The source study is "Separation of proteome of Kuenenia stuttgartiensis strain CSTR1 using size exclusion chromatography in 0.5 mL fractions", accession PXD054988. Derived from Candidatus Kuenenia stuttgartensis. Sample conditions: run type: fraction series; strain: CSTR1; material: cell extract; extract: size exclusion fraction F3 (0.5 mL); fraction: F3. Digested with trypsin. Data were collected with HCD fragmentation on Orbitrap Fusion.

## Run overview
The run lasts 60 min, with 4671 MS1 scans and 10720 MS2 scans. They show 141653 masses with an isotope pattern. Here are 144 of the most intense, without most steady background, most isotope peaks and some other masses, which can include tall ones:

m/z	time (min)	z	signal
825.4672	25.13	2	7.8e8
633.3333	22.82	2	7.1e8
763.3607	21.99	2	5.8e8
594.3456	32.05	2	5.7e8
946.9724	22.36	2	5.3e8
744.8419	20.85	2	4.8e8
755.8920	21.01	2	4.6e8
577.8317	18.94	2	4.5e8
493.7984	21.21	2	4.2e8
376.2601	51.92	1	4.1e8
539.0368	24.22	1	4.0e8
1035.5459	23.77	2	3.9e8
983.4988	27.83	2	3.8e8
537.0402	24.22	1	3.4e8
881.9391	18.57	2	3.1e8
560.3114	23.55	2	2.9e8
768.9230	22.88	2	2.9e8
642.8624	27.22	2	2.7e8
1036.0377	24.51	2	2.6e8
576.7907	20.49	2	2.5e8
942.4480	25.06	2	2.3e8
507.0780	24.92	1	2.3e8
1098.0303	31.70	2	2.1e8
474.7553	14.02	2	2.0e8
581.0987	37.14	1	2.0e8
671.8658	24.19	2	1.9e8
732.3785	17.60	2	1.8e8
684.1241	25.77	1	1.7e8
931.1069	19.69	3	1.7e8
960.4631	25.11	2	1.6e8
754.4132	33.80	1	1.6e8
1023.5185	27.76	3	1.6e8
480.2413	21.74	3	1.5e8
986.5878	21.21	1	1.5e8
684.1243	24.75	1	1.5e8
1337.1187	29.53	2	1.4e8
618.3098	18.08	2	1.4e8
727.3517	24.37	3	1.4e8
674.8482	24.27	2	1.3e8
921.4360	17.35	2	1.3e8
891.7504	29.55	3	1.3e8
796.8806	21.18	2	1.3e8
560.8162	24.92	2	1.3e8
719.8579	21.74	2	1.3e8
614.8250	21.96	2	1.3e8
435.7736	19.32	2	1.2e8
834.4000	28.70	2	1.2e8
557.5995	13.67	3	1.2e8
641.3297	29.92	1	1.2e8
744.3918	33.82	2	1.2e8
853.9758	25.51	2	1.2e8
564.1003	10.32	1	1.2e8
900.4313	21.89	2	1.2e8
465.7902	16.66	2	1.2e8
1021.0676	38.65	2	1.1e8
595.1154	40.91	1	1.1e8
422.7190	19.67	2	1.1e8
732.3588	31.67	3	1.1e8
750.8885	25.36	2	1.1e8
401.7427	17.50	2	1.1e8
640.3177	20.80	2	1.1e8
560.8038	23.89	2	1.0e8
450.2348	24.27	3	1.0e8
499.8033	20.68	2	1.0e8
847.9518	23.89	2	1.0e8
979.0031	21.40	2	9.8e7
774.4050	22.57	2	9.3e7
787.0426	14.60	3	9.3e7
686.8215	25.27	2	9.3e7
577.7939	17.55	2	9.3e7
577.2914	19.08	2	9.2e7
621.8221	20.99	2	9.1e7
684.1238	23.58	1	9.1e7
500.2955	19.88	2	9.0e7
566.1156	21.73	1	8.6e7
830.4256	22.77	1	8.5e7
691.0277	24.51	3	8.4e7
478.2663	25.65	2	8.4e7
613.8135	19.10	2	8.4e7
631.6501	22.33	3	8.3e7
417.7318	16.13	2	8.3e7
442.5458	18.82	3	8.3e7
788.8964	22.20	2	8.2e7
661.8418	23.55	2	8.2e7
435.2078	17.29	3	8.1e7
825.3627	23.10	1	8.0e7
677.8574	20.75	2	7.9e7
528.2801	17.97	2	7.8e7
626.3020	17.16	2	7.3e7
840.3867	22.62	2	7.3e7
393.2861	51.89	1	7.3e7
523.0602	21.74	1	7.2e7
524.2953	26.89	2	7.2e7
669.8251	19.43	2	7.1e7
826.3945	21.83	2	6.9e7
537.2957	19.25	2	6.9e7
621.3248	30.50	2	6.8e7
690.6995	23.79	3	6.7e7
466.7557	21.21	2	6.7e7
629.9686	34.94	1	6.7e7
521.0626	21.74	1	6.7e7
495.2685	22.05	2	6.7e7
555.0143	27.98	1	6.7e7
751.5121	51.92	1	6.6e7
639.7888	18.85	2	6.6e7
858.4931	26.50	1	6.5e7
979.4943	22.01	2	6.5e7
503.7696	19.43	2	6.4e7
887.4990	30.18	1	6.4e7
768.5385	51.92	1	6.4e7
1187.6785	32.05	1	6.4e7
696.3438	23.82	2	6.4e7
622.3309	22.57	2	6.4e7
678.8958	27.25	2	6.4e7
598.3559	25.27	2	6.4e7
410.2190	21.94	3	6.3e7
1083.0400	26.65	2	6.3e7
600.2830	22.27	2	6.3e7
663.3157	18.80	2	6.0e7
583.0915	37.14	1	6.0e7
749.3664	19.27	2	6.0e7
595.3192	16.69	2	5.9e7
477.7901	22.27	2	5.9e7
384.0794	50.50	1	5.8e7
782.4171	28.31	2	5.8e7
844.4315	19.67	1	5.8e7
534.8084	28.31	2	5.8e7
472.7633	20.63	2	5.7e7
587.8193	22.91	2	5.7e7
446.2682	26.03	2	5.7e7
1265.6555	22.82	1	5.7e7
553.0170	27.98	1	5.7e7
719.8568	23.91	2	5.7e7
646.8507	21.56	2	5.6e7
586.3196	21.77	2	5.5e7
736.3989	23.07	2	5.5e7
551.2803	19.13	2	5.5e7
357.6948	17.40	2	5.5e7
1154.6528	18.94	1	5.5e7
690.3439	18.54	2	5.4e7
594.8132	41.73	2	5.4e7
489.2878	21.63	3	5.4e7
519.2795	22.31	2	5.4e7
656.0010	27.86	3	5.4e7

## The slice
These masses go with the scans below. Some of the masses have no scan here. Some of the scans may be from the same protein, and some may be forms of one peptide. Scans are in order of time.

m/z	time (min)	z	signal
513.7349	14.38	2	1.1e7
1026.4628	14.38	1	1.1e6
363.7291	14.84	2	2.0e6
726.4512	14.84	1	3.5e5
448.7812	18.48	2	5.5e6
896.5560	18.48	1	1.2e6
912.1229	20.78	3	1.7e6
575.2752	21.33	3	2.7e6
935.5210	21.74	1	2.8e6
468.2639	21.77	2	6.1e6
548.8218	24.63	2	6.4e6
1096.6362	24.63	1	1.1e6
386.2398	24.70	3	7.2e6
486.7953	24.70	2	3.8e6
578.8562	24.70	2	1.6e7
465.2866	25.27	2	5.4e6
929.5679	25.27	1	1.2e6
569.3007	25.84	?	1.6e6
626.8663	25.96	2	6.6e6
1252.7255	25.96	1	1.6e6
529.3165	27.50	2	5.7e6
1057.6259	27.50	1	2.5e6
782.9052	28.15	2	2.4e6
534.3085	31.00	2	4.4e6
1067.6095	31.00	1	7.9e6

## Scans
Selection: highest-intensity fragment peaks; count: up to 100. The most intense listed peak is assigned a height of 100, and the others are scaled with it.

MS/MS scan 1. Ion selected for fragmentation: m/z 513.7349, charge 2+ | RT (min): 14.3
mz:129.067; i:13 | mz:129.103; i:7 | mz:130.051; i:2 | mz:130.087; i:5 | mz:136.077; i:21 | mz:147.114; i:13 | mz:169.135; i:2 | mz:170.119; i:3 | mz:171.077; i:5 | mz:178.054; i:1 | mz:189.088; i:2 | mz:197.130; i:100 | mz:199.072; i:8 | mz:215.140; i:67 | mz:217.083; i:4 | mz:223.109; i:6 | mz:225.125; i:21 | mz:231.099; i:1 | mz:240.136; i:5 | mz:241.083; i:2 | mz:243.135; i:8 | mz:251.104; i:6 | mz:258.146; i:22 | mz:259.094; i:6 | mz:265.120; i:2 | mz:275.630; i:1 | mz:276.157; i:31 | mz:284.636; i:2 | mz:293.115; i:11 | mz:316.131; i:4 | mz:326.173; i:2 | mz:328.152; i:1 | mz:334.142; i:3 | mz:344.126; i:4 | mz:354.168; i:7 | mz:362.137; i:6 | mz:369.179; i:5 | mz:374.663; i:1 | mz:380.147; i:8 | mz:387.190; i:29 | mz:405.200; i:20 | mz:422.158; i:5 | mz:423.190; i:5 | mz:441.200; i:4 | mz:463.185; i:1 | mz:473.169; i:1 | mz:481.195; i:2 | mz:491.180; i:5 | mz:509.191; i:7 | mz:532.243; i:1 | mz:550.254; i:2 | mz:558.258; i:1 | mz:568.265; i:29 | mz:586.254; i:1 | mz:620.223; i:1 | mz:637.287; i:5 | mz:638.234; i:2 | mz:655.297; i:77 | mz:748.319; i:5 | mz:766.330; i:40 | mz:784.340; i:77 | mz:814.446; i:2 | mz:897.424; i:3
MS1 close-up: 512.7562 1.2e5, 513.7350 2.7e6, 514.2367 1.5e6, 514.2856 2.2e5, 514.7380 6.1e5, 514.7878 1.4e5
Proposed peptide: EIESYEEK
Certainty: high, 99%
Assignments:
147.114 y1 +K
276.157 y2 +E
405.200 y3 +E
568.265 y4 +Y
284.636 y4++
655.297 y5 +S
328.152 y5++
784.340 y6 +E
897.424 y7 +I
243.135 b2 +EI
129.103 y1-H2O
130.087 y1-NH3
258.146 y2-H2O
387.190 y3-H2O
550.254 y4-H2O
275.630 y4-H2O++
637.287 y5-H2O
766.330 y6-H2O
225.125 b2-H2O
354.168 b3-H2O
441.200 b4-H2O
215.140 a2
189.088 internal ES-CO
199.072 internal ES-H2O
217.083 internal ES
223.109 internal SY-CO
231.099 internal EE-CO
241.083 internal EE-H2O
251.104 internal SY
259.094 internal EE
265.120 internal YE-CO
293.115 internal YE
362.137 internal ESY-H2O
380.147 internal ESY
422.158 internal YEE
509.191 internal ESYE
136.077 immonium Y

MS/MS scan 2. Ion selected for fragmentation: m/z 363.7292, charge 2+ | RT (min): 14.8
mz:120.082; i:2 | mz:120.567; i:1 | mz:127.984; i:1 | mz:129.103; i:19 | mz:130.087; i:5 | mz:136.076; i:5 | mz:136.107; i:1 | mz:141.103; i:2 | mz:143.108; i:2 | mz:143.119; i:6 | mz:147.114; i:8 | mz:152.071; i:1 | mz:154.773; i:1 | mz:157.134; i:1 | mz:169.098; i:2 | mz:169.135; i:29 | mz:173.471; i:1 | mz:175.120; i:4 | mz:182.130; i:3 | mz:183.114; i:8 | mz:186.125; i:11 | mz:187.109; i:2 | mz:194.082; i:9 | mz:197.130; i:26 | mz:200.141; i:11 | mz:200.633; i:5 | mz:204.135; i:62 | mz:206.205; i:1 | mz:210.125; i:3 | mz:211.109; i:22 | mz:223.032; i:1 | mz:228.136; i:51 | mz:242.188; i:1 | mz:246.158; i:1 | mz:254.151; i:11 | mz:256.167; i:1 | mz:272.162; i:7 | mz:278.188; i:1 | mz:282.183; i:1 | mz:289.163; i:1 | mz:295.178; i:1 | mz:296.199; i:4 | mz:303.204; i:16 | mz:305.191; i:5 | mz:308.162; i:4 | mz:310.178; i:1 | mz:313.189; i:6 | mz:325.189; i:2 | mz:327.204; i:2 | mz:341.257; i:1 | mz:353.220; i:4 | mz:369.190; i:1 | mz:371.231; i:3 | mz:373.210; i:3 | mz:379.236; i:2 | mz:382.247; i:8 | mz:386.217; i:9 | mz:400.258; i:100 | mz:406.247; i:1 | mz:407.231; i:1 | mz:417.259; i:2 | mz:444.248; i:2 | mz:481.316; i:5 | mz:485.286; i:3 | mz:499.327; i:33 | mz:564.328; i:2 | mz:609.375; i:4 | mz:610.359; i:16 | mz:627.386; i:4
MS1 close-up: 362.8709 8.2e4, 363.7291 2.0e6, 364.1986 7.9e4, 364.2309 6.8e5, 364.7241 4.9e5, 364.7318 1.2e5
Proposed peptide: VQVPVGK
Certainty: high, 99%
Assignments:
147.114 y1 +K
204.135 y2 +G
303.204 y3 +V
400.258 y4 +P
200.633 y4++
499.327 y5 +V
627.386 y6 +Q
228.136 b2 +VQ
327.204 b3 +V
129.103 y1-H2O
130.087 y1-NH3
186.125 y2-H2O
187.109 y2-NH3
382.247 y4-H2O
610.359 y6-NH3
210.125 b2-H2O
211.109 b2-NH3
310.178 b3-NH3
406.247 b4-H2O
407.231 b4-NH3
200.141 a2
169.135 internal VP-CO
197.130 internal VP
254.151 internal PVG
296.199 internal VPV
325.189 internal QVP
353.220 internal VPVG

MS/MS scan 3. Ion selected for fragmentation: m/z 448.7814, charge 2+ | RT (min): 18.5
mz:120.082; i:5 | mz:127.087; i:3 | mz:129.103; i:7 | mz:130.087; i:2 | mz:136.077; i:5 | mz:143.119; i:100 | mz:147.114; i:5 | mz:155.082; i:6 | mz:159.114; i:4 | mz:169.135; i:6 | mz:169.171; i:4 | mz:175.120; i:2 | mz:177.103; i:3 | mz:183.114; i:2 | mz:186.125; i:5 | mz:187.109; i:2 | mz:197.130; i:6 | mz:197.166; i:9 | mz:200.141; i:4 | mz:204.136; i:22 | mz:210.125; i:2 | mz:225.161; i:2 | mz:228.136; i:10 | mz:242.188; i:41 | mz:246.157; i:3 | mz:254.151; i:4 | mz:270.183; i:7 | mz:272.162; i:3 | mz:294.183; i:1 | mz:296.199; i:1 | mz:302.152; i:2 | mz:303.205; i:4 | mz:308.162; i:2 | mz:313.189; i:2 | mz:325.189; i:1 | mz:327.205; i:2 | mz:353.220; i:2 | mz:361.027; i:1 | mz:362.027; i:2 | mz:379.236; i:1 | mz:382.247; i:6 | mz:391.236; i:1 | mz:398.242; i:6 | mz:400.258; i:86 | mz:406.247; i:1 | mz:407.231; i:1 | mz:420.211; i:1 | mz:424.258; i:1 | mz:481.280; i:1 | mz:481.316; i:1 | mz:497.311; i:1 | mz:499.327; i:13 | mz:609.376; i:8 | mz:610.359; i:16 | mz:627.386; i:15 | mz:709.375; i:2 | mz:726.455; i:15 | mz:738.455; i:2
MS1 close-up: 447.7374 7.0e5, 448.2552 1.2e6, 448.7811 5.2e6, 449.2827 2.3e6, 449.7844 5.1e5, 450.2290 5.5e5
Against scan 2, the neutral mass is about 170.10 Da heavier. Shared peaks include that scan's y1, y2, y3, y4, y5 and y6. Moved by the same mass: that scan's b2 to 398.242 (b3 here), b3 to 497.311 (b4 here).
Proposed peptide: [Carbamidomethyl]-IVQVPVGK
Certainty: fairly high, 90%
Assignments:
147.114 y1 +K
204.136 y2 +G
303.205 y3 +V
400.258 y4 +P
499.327 y5 +V
627.386 y6 +Q
726.455 y7 +V
270.183 b2 +[Carbamidomethyl]-IV
398.242 b3 +Q
497.311 b4 +V
129.103 y1-H2O
130.087 y1-NH3
186.125 y2-H2O
187.109 y2-NH3
382.247 y4-H2O
610.359 y6-NH3
143.119 a1
242.188 a2
169.135 internal VP-CO
197.130 internal VP
200.141 internal VQ-CO
228.136 internal VQ
254.151 internal PVG
296.199 internal VPV
325.189 internal QVP
327.205 internal VQV
353.220 internal VPVG
424.258 internal VQVP

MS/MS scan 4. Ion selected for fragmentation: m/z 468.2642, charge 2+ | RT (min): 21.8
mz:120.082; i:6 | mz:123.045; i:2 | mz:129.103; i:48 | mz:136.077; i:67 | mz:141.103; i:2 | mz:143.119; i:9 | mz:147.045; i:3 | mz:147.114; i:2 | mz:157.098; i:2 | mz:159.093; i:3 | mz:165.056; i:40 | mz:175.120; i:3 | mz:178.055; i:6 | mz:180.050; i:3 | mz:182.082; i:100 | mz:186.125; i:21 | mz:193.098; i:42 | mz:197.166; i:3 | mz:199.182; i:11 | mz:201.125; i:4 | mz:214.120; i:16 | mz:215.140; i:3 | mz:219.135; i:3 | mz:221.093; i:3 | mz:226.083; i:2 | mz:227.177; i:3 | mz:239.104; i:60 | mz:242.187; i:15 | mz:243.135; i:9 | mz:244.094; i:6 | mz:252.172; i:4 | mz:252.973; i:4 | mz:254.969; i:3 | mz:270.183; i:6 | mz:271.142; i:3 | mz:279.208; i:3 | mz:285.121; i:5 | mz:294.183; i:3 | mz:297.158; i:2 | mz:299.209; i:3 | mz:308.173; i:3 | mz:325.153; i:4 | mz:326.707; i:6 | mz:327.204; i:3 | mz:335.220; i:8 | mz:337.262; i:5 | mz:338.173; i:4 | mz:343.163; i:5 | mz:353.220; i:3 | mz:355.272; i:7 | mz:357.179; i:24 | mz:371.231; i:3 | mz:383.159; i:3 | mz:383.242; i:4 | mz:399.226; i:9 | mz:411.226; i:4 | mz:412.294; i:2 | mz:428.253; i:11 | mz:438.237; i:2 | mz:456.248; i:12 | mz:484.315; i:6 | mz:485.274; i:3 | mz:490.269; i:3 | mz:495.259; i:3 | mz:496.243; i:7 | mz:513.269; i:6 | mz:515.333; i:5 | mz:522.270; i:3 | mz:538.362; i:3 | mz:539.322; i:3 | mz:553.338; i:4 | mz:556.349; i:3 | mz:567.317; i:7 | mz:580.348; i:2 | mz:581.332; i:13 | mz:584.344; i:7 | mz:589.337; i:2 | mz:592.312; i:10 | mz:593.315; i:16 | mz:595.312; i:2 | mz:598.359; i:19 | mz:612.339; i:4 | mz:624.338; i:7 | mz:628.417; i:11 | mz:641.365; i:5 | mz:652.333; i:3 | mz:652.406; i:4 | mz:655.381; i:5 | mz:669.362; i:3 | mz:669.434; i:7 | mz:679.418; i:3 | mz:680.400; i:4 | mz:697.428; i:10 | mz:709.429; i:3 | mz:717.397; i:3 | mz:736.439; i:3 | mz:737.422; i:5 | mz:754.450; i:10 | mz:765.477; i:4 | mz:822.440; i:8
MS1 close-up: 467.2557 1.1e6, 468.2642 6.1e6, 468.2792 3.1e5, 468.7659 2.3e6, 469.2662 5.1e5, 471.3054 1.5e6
Proposed peptide: LKLENVGY
Certainty: high, 99%
Assignments:
182.082 y1 +Y
239.104 y2 +G
338.173 y3 +V
822.440 y7
242.187 b2 +LK
355.272 b3 +L
484.315 b4 +E
598.359 b5 +N
697.428 b6 +V
754.450 b7 +G
221.093 y2-H2O
337.262 b3-H2O
580.348 b5-H2O
581.332 b5-NH3
679.418 b6-H2O
680.400 b6-NH3
736.439 b7-H2O
737.422 b7-NH3
669.434 a6
271.142 internal NVG
325.153 internal ENV-H2O
343.163 internal ENV
353.220 internal KLE-H2O
357.179 internal LEN
371.231 internal KLE
456.248 internal LENV
485.274 internal KLEN
136.077 immonium Y

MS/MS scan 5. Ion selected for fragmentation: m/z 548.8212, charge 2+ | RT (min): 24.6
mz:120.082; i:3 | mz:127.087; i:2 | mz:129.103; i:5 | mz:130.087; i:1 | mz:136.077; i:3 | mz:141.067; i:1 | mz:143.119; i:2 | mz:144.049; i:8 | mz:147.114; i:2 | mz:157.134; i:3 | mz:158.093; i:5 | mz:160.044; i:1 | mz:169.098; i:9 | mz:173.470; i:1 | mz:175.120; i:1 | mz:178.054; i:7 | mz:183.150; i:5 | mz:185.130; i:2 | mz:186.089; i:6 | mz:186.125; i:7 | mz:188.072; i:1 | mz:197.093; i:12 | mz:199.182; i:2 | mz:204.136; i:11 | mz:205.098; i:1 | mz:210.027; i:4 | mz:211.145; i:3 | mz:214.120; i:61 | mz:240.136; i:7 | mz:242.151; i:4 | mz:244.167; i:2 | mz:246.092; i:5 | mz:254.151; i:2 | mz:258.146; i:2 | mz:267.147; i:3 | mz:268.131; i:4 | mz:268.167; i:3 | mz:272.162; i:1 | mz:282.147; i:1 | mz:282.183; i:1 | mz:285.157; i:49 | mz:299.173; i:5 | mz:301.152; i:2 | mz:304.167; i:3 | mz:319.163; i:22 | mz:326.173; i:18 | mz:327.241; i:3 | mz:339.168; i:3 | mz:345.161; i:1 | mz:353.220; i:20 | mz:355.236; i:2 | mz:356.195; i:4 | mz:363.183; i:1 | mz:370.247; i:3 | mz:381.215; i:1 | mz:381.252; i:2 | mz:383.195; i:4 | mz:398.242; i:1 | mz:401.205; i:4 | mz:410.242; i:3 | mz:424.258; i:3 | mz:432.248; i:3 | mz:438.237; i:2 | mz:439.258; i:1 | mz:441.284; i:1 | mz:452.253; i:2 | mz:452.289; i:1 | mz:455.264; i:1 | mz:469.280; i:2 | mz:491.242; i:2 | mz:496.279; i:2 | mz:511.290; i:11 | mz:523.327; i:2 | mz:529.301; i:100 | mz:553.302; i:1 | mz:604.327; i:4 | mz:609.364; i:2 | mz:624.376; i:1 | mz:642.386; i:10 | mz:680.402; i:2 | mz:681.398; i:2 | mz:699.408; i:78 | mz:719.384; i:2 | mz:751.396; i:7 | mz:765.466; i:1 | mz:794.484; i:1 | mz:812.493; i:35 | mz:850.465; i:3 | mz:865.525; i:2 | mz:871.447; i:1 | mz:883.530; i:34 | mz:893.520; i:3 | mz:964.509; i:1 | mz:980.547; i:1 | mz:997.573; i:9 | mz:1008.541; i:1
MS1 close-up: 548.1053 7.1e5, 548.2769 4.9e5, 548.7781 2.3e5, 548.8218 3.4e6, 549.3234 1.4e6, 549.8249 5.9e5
Proposed peptide: VNALGLPIDGK
Certainty: high, 99%
Assignments:
147.114 y1 +K
204.136 y2 +G
319.163 y3 +D
432.248 y4 +I
529.301 y5 +P
642.386 y6 +L
699.408 y7 +G
812.493 y8 +L
883.530 y9 +A
997.573 y10 +N
214.120 b2 +VN
285.157 b3 +A
398.242 b4 +L
455.264 b5 +G
893.520 b9
129.103 y1-H2O
130.087 y1-NH3
301.152 y3-H2O
511.290 y5-H2O
624.376 y6-H2O
681.398 y7-H2O
794.484 y8-H2O
865.525 y9-H2O
980.547 y10-NH3
197.093 b2-NH3
267.147 b3-H2O
268.131 b3-NH3
381.215 b4-NH3
438.237 b5-NH3
186.125 a2
370.247 a4
157.134 internal AL-CO
158.093 internal NA-CO
183.150 internal LP-CO
185.130 internal AL
186.089 internal NA
211.145 internal LP
242.151 internal ALG
268.167 internal GLP
299.173 internal NAL
326.173 internal PID
355.236 internal ALGL
356.195 internal NALG
381.252 internal LGLP
383.195 internal PIDG
439.258 internal LPID

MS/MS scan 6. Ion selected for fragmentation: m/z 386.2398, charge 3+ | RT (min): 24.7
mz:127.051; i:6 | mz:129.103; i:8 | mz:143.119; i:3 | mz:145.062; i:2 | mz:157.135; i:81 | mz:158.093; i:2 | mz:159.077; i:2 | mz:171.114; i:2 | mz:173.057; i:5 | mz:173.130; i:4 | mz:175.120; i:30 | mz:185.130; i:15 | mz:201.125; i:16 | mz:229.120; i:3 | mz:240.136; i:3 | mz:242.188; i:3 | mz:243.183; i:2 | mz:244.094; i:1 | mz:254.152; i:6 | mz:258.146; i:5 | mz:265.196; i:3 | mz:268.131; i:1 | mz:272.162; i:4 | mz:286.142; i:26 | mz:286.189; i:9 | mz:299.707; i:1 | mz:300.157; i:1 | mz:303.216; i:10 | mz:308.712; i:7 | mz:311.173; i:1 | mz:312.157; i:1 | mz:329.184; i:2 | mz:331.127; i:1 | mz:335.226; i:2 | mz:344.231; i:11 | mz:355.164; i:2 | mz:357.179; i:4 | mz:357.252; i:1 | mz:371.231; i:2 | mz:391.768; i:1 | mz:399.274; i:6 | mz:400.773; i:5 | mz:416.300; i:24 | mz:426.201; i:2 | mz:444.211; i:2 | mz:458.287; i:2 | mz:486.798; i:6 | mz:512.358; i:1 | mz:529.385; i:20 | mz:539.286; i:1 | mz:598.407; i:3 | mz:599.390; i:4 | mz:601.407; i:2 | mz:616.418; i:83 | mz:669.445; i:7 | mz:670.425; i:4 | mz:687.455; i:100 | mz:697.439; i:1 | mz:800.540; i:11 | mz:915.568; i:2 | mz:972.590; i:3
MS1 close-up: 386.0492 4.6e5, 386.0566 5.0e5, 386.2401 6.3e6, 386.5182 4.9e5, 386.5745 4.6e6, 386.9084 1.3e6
Proposed peptide: ALGDIASIIKR
Certainty: high, 99%
Assignments:
175.120 y1 +R
303.216 y2 +K
416.300 y3 +I
529.385 y4 +I
265.196 y4++
616.418 y5 +S
308.712 y5++
687.455 y6 +A
344.231 y6++
800.540 y7 +I
400.773 y7++
915.568 y8 +D
458.287 y8++
972.590 y9 +G
486.798 y9++
185.130 b2 +AL
357.179 b4 +GD
158.093 y1-NH3
286.189 y2-NH3
399.274 y3-NH3
512.358 y4-NH3
598.407 y5-H2O
599.390 y5-NH3
299.707 y5-H2O++
669.445 y6-H2O
670.425 y6-NH3
335.226 y6-H2O++
391.768 y7-H2O++
157.135 a2
329.184 a4
143.119 internal LG-CO
145.062 internal GD-CO
159.077 internal AS
171.114 internal LG
173.057 internal GD
173.130 internal SI-CO
201.125 internal SI
229.120 internal DI
242.188 internal IK
254.152 internal IAS-H2O
272.162 internal IAS
286.142 internal LGD
300.157 internal DIA

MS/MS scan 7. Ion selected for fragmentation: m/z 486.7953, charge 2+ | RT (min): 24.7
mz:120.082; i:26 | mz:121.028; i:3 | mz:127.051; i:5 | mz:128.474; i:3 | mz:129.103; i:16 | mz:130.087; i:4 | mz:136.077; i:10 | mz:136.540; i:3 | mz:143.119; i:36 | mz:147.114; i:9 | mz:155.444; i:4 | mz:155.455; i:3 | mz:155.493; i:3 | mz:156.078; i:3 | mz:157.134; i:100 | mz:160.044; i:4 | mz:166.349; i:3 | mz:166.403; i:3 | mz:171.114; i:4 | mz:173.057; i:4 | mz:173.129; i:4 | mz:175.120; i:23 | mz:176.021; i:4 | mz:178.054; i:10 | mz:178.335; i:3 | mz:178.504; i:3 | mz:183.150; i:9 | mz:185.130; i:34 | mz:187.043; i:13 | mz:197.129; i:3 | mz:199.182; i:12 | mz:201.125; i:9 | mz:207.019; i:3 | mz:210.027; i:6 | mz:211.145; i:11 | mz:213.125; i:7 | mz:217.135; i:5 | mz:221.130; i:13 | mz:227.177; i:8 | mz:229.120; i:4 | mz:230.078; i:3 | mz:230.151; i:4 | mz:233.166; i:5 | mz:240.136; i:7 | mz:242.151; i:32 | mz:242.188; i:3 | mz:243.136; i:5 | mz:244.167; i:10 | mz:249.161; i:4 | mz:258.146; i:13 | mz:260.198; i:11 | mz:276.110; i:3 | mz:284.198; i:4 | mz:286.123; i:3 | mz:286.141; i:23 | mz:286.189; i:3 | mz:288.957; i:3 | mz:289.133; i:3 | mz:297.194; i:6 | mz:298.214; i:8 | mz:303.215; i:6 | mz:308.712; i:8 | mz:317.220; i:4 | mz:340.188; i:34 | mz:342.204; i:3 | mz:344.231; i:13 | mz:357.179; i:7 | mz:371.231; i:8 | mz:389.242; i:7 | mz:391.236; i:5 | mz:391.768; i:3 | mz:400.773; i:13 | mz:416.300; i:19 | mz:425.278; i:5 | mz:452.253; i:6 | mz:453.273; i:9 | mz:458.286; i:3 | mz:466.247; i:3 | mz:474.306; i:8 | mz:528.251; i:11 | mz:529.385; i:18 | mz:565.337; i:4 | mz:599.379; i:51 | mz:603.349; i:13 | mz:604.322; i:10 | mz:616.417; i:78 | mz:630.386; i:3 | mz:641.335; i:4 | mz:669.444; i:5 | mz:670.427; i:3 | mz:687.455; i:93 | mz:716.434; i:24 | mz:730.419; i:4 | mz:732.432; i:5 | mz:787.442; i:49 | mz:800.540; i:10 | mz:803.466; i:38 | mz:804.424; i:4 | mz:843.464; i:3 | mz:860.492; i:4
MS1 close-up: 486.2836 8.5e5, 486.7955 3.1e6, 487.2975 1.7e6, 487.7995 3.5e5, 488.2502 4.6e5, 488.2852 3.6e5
Against scan 6, the neutral mass is about 184.12 Da lighter. The two peak together, so the shorter may have broken off the longer in the ion source. The peaks in common include scan 6's y4, y5, y5++, y6, y6++, y7, y7++ and y8++. Moved by the same mass: scan 6's b4 to 173.057 (b2 here).
Proposed peptide: GDIASIIKR
Certainty: high, 99%
Assignments:
175.120 y1 +R
303.215 y2 +K
416.300 y3 +I
529.385 y4 +I
616.417 y5 +S
308.712 y5++
687.455 y6 +A
344.231 y6++
800.540 y7 +I
400.773 y7++
458.286 y8++ +D
173.057 b2 +GD
286.141 b3 +I
357.179 b4 +A
286.189 y2-NH3
669.444 y6-H2O
670.427 y6-NH3
391.768 y7-H2O++
258.146 a3

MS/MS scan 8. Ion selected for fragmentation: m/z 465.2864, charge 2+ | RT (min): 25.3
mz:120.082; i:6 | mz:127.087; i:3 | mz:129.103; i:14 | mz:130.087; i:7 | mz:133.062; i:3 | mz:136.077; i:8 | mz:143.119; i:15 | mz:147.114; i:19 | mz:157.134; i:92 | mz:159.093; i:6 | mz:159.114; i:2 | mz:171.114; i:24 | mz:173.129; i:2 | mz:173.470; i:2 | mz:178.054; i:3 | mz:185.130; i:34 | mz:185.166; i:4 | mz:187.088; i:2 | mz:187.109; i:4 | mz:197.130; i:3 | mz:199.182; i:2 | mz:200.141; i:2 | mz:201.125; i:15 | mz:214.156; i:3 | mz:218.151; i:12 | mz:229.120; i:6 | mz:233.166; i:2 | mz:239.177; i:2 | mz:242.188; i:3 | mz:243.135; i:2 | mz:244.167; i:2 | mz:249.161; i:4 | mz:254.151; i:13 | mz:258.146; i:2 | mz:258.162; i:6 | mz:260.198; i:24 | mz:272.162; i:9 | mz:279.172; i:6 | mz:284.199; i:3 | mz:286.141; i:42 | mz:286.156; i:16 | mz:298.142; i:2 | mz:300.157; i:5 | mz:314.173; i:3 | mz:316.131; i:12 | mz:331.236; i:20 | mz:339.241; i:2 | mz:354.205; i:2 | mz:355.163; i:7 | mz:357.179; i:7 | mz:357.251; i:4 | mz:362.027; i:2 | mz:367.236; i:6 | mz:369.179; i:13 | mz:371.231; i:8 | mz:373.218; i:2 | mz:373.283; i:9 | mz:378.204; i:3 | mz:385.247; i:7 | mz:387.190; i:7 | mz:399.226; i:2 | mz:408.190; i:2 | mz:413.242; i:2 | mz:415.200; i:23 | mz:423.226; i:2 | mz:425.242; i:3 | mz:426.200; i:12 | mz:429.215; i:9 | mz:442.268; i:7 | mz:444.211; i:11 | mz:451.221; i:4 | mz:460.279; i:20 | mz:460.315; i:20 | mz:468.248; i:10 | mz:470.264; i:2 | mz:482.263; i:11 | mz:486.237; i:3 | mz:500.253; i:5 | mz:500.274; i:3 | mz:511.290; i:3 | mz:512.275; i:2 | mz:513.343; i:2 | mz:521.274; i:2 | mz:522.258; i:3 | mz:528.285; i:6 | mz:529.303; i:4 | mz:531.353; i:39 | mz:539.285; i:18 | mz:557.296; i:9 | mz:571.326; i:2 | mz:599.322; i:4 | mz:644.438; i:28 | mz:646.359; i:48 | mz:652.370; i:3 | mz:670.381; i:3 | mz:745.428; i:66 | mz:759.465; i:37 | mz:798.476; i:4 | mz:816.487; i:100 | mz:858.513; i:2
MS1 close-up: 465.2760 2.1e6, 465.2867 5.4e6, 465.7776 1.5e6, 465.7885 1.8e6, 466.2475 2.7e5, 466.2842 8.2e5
Proposed peptide: LGDIASIIK
Certainty: high, 99%
Assignments:
147.114 y1 +K
260.198 y2 +I
373.283 y3 +I
460.315 y4 +S
531.353 y5 +A
644.438 y6 +I
759.465 y7 +D
816.487 y8 +G
171.114 b2 +LG
286.141 b3 +D
399.226 b4 +I
470.264 b5 +A
557.296 b6 +S
670.381 b7 +I
129.103 y1-H2O
130.087 y1-NH3
242.188 y2-H2O
513.343 y5-H2O
371.231 y7-H2O++
798.476 y8-H2O
539.285 b6-H2O
652.370 b7-H2O
143.119 a2
258.146 a3
442.268 a5
529.303 a6
254.151 internal IAS-H2O
272.162 internal IAS
300.157 internal DIA
357.179 internal GDIA
385.247 internal IASI
387.190 internal DIAS

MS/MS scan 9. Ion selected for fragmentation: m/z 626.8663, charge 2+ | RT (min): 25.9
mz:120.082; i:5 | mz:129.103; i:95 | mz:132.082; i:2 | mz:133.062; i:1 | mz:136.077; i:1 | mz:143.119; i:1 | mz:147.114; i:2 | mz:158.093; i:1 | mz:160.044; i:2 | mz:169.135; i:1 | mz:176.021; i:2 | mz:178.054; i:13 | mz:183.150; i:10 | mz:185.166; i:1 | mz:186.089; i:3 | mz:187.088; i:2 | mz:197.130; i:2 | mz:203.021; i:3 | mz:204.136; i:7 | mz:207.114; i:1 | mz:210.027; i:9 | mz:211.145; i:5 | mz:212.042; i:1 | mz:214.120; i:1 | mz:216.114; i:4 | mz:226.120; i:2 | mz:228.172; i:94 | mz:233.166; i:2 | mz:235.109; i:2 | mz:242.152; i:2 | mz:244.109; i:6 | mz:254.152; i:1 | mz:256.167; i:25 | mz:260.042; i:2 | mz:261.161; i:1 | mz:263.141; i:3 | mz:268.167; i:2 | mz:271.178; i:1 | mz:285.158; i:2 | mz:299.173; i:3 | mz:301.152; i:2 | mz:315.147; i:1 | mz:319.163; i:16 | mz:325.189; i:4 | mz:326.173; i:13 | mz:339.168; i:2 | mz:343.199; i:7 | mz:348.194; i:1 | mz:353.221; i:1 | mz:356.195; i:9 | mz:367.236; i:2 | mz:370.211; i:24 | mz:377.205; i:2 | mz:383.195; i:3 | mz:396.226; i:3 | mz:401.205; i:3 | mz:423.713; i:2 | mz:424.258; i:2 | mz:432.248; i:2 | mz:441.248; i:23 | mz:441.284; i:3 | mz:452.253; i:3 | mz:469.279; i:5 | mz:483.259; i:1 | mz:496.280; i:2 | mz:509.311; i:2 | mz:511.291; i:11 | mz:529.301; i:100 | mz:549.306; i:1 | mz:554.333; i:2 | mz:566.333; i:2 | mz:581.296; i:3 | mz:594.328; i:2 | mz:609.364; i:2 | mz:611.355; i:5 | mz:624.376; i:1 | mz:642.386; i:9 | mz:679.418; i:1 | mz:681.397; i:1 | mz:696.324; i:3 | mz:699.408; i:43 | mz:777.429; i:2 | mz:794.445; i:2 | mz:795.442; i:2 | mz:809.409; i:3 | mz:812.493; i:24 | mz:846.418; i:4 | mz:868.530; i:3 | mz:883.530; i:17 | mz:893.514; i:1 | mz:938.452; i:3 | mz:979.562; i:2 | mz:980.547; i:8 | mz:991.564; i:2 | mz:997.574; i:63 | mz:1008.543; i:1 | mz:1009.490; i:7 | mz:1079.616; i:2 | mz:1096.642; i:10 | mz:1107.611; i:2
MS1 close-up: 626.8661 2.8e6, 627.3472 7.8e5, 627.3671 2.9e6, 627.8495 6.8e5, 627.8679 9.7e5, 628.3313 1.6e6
Against scan 5, this peptide measures about 156.09 Da heavier. Recurring here: that scan's y3, y4, y5, y6, y7, y8, y9 and y10. Moved by the same mass: that scan's b2 to 370.211 (b3 here), b3 to 441.248 (b4 here), b4 to 554.333 (b5 here), b5 to 611.355 (b6 here).
Proposed peptide: [Carbamidomethyl]-VVNALGLPIDGK
Certainty: fairly high, 85%
Assignments:
147.114 y1 +K
204.136 y2 +G
319.163 y3 +D
432.248 y4 +I
529.301 y5 +P
642.386 y6 +L
699.408 y7 +G
812.493 y8 +L
883.530 y9 +A
997.574 y10 +N
1096.642 y11 +V
256.167 b2 +[Carbamidomethyl]-VV
370.211 b3 +N
441.248 b4 +A
554.333 b5 +L
611.355 b6 +G
301.152 y3-H2O
511.291 y5-H2O
624.376 y6-H2O
681.397 y7-H2O
979.562 y10-H2O
980.547 y10-NH3
1079.616 y11-NH3
594.328 b6-NH3
129.103 a1
228.172 a2
158.093 internal NA-CO
183.150 internal LP-CO
186.089 internal NA
211.145 internal LP
214.120 internal VN
242.152 internal ALG
268.167 internal GLP
285.158 internal VNA
299.173 internal NAL
326.173 internal PID
356.195 internal NALG
383.195 internal PIDG

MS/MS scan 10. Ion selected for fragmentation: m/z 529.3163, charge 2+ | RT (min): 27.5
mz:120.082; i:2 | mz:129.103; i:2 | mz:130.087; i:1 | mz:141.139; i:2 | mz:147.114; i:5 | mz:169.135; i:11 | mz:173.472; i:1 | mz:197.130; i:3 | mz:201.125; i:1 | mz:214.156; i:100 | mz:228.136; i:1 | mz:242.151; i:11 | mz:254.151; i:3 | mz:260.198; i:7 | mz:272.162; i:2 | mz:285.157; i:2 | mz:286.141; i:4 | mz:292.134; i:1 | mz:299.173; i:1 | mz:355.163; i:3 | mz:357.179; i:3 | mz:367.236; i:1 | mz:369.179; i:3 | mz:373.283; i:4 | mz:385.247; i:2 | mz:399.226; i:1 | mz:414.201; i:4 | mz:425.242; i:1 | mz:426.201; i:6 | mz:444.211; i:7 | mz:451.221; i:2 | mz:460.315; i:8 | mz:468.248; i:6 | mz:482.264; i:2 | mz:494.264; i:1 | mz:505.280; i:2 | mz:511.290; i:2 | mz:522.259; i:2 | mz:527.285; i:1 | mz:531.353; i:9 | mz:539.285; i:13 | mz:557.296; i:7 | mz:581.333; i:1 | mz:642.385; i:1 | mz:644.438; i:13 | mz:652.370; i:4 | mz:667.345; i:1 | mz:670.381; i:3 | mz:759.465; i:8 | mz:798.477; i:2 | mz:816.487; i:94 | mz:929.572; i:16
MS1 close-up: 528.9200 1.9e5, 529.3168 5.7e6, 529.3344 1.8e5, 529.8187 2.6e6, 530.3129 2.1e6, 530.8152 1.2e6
Compared with scan 8, this peptide measures about 128.06 Da heavier. The peaks in common include that scan's y1, y2, y3, y4, y5, y6, y7 and y8. Moved by the same mass: that scan's b2 to 299.173 (b3 here), b3 to 414.201 (b4 here), b4 to 527.285 (b5 here).
Proposed peptide: [Carbamidomethyl]-ALGDIASIIK
Certainty: fairly high, 85%
Assignments:
147.114 y1 +K
260.198 y2 +I
373.283 y3 +I
460.315 y4 +S
531.353 y5 +A
644.438 y6 +I
759.465 y7 +D
816.487 y8 +G
929.572 y9 +L
242.151 b2 +[Carbamidomethyl]-AL
299.173 b3 +G
414.201 b4 +D
527.285 b5 +I
129.103 y1-H2O
130.087 y1-NH3
798.477 y8-H2O
667.345 b7-H2O
214.156 a2
201.125 internal SI
254.151 internal IAS-H2O
272.162 internal IAS
286.141 internal LGD
357.179 internal GDIA
385.247 internal IASI
399.226 internal LGDI

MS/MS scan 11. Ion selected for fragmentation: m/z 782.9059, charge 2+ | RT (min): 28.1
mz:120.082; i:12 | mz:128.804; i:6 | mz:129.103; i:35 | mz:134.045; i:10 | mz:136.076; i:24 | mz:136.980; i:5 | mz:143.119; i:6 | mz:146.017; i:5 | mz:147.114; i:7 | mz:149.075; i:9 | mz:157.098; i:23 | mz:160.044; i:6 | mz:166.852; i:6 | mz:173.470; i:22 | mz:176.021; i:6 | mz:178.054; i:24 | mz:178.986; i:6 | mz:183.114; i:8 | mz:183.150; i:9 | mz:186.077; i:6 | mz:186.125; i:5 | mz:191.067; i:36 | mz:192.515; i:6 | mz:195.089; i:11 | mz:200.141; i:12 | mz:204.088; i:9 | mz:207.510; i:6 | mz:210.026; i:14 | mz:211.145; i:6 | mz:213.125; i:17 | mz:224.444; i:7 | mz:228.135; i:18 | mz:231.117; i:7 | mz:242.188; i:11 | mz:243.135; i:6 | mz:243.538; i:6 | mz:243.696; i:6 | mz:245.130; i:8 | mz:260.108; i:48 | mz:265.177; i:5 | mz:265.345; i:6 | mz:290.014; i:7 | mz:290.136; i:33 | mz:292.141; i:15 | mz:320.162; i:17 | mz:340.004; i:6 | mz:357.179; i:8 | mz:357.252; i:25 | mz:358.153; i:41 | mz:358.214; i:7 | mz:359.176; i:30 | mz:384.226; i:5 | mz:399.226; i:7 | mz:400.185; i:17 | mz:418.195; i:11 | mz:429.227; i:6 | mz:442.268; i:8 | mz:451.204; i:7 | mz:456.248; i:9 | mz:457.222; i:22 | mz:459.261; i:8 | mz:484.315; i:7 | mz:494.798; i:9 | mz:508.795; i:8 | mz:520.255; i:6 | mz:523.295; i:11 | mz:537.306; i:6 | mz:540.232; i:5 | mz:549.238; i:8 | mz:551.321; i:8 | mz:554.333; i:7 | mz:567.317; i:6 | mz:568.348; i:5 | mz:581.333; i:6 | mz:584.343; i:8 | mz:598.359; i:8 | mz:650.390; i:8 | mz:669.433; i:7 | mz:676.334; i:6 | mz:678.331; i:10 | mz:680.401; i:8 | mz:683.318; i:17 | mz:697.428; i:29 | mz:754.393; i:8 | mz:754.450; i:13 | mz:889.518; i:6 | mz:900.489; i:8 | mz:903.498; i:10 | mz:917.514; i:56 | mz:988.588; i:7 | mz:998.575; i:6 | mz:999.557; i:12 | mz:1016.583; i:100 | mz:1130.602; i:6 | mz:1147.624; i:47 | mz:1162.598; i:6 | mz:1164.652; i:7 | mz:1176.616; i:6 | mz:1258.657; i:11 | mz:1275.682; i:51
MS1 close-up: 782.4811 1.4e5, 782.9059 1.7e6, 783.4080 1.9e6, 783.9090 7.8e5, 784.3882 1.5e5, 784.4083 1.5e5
Against scan 4, this peptide measures about 629.28 Da heavier. Recurring here: that scan's b2, b4, b5, b6 and b7.
Proposed peptide: LKLENVGYVMQVGD
Certainty: fairly high, 95%
Assignments:
134.045 y1 +D
191.067 y2 +G
290.136 y3 +V
418.195 y4 +Q
549.238 y5 +M
242.188 b2 +LK
484.315 b4 +LE
598.359 b5 +N
697.428 b6 +V
754.450 b7 +G
917.514 b8 +Y
459.261 b8++
1016.583 b9 +V
508.795 b9++
1147.624 b10 +M
1275.682 b11 +Q
400.185 y4-H2O
581.333 b5-NH3
680.401 b6-NH3
900.489 b8-NH3
998.575 b9-H2O
999.557 b9-NH3
1130.602 b10-NH3
1258.657 b11-NH3
669.433 a6
889.518 a8
988.588 a9
129.103 internal VG-CO
157.098 internal VG
200.141 internal QV-CO
228.135 internal QV
231.117 internal VM
243.135 internal LE
260.108 internal MQ
320.162 internal VGY
357.179 internal LEN
359.176 internal VMQ
451.204 internal GYVM
456.248 internal LENV
136.076 immonium Y

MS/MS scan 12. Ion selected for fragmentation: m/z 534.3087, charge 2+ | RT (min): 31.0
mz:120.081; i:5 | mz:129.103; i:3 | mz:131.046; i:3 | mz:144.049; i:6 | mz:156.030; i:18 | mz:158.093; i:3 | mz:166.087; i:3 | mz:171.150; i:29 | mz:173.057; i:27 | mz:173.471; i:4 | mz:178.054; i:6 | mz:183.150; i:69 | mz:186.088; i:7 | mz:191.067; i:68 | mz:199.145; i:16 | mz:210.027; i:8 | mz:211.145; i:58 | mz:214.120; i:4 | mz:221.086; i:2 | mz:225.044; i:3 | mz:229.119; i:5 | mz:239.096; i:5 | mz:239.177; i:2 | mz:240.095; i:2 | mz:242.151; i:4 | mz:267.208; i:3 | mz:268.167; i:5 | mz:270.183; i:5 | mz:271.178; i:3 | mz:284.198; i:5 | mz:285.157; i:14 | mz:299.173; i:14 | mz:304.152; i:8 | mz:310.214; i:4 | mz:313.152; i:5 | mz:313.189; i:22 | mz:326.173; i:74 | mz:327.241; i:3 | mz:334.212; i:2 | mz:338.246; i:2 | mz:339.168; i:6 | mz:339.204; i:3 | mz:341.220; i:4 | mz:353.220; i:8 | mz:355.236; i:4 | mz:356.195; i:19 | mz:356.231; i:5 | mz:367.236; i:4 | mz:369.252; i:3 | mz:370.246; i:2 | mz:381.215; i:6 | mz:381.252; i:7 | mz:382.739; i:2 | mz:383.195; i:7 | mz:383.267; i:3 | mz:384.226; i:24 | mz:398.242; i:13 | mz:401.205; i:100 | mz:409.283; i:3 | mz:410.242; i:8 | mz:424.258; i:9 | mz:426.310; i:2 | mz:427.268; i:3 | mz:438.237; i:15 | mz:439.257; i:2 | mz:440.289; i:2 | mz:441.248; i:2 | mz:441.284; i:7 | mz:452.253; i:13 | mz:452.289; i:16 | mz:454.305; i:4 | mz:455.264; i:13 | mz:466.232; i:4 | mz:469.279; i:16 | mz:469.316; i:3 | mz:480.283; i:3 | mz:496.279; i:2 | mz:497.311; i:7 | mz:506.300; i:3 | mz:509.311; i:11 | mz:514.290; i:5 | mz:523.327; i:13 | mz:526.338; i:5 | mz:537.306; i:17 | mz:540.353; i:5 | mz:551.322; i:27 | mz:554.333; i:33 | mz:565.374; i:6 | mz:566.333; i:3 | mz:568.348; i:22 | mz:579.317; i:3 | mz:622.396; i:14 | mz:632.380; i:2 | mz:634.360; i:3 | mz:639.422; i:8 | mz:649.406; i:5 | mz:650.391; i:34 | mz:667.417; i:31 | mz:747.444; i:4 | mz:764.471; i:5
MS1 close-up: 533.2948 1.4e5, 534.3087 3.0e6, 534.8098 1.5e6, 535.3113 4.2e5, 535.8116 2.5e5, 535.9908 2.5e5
Proposed peptide: VVNALGLPIDG
Certainty: high, 99%
Assignments:
191.067 y2 +DG
304.152 y3 +I
401.205 y4 +P
514.290 y5 +L
199.145 b2 +VV
313.189 b3 +N
384.226 b4 +A
497.311 b5 +L
554.333 b6 +G
667.417 b7 +L
764.471 b8 +P
173.057 y2-H2O
383.195 y4-H2O
496.279 y5-H2O
480.283 b5-NH3
537.306 b6-NH3
649.406 b7-H2O
650.391 b7-NH3
747.444 b8-NH3
171.150 a2
356.231 a4
469.316 a5
526.338 a6
639.422 a7
242.151 internal ALG
268.167 internal GLP
284.198 internal LGL
285.157 internal VNA
299.173 internal NAL
326.173 internal PID
355.236 internal ALGL
356.195 internal NALG
381.252 internal LGLP
398.242 internal VNAL
439.257 internal LPID

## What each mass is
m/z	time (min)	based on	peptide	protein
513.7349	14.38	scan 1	EIESYEEK	atpA
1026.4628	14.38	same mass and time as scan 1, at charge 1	EIESYEEK	atpA
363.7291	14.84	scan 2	VQVPVGK	atpA
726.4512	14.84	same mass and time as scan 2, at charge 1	VQVPVGK	atpA
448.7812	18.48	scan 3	[Carbamidomethyl]-IVQVPVGK	atpA
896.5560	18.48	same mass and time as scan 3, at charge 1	[Carbamidomethyl]-IVQVPVGK	atpA
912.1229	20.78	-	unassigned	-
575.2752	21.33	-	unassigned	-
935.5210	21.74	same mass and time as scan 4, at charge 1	LKLENVGY	atpA
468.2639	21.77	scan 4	LKLENVGY	atpA
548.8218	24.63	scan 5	VNALGLPIDGK	atpA
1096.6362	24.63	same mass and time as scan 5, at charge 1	VNALGLPIDGK	atpA
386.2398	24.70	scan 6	ALGDIASIIKR	atpA
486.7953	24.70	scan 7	GDIASIIKR	atpA
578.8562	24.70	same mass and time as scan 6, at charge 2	ALGDIASIIKR	atpA
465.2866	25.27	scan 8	LGDIASIIK	atpA
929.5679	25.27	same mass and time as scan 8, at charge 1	LGDIASIIK	atpA
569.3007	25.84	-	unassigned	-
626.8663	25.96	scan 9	[Carbamidomethyl]-VVNALGLPIDGK	atpA
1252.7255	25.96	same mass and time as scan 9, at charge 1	[Carbamidomethyl]-VVNALGLPIDGK	atpA
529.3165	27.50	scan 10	[Carbamidomethyl]-ALGDIASIIK	atpA
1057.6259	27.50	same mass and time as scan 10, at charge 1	[Carbamidomethyl]-ALGDIASIIK	atpA
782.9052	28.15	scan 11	LKLENVGYVMQVGD	atpA
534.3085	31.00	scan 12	VVNALGLPIDG	atpA
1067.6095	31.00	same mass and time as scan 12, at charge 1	VVNALGLPIDG	atpA

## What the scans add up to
- Scans 1, 2, 3, 4, 5, 6, 7, 8, 9, 10, 11 and 12: 12 peptides of ATP synthase subunit alpha (atpA, Q1Q3H2, Kuenenia stuttgartiensis). These scans cover residues 4-36, 94-101 and 107-118 of its 504 residues.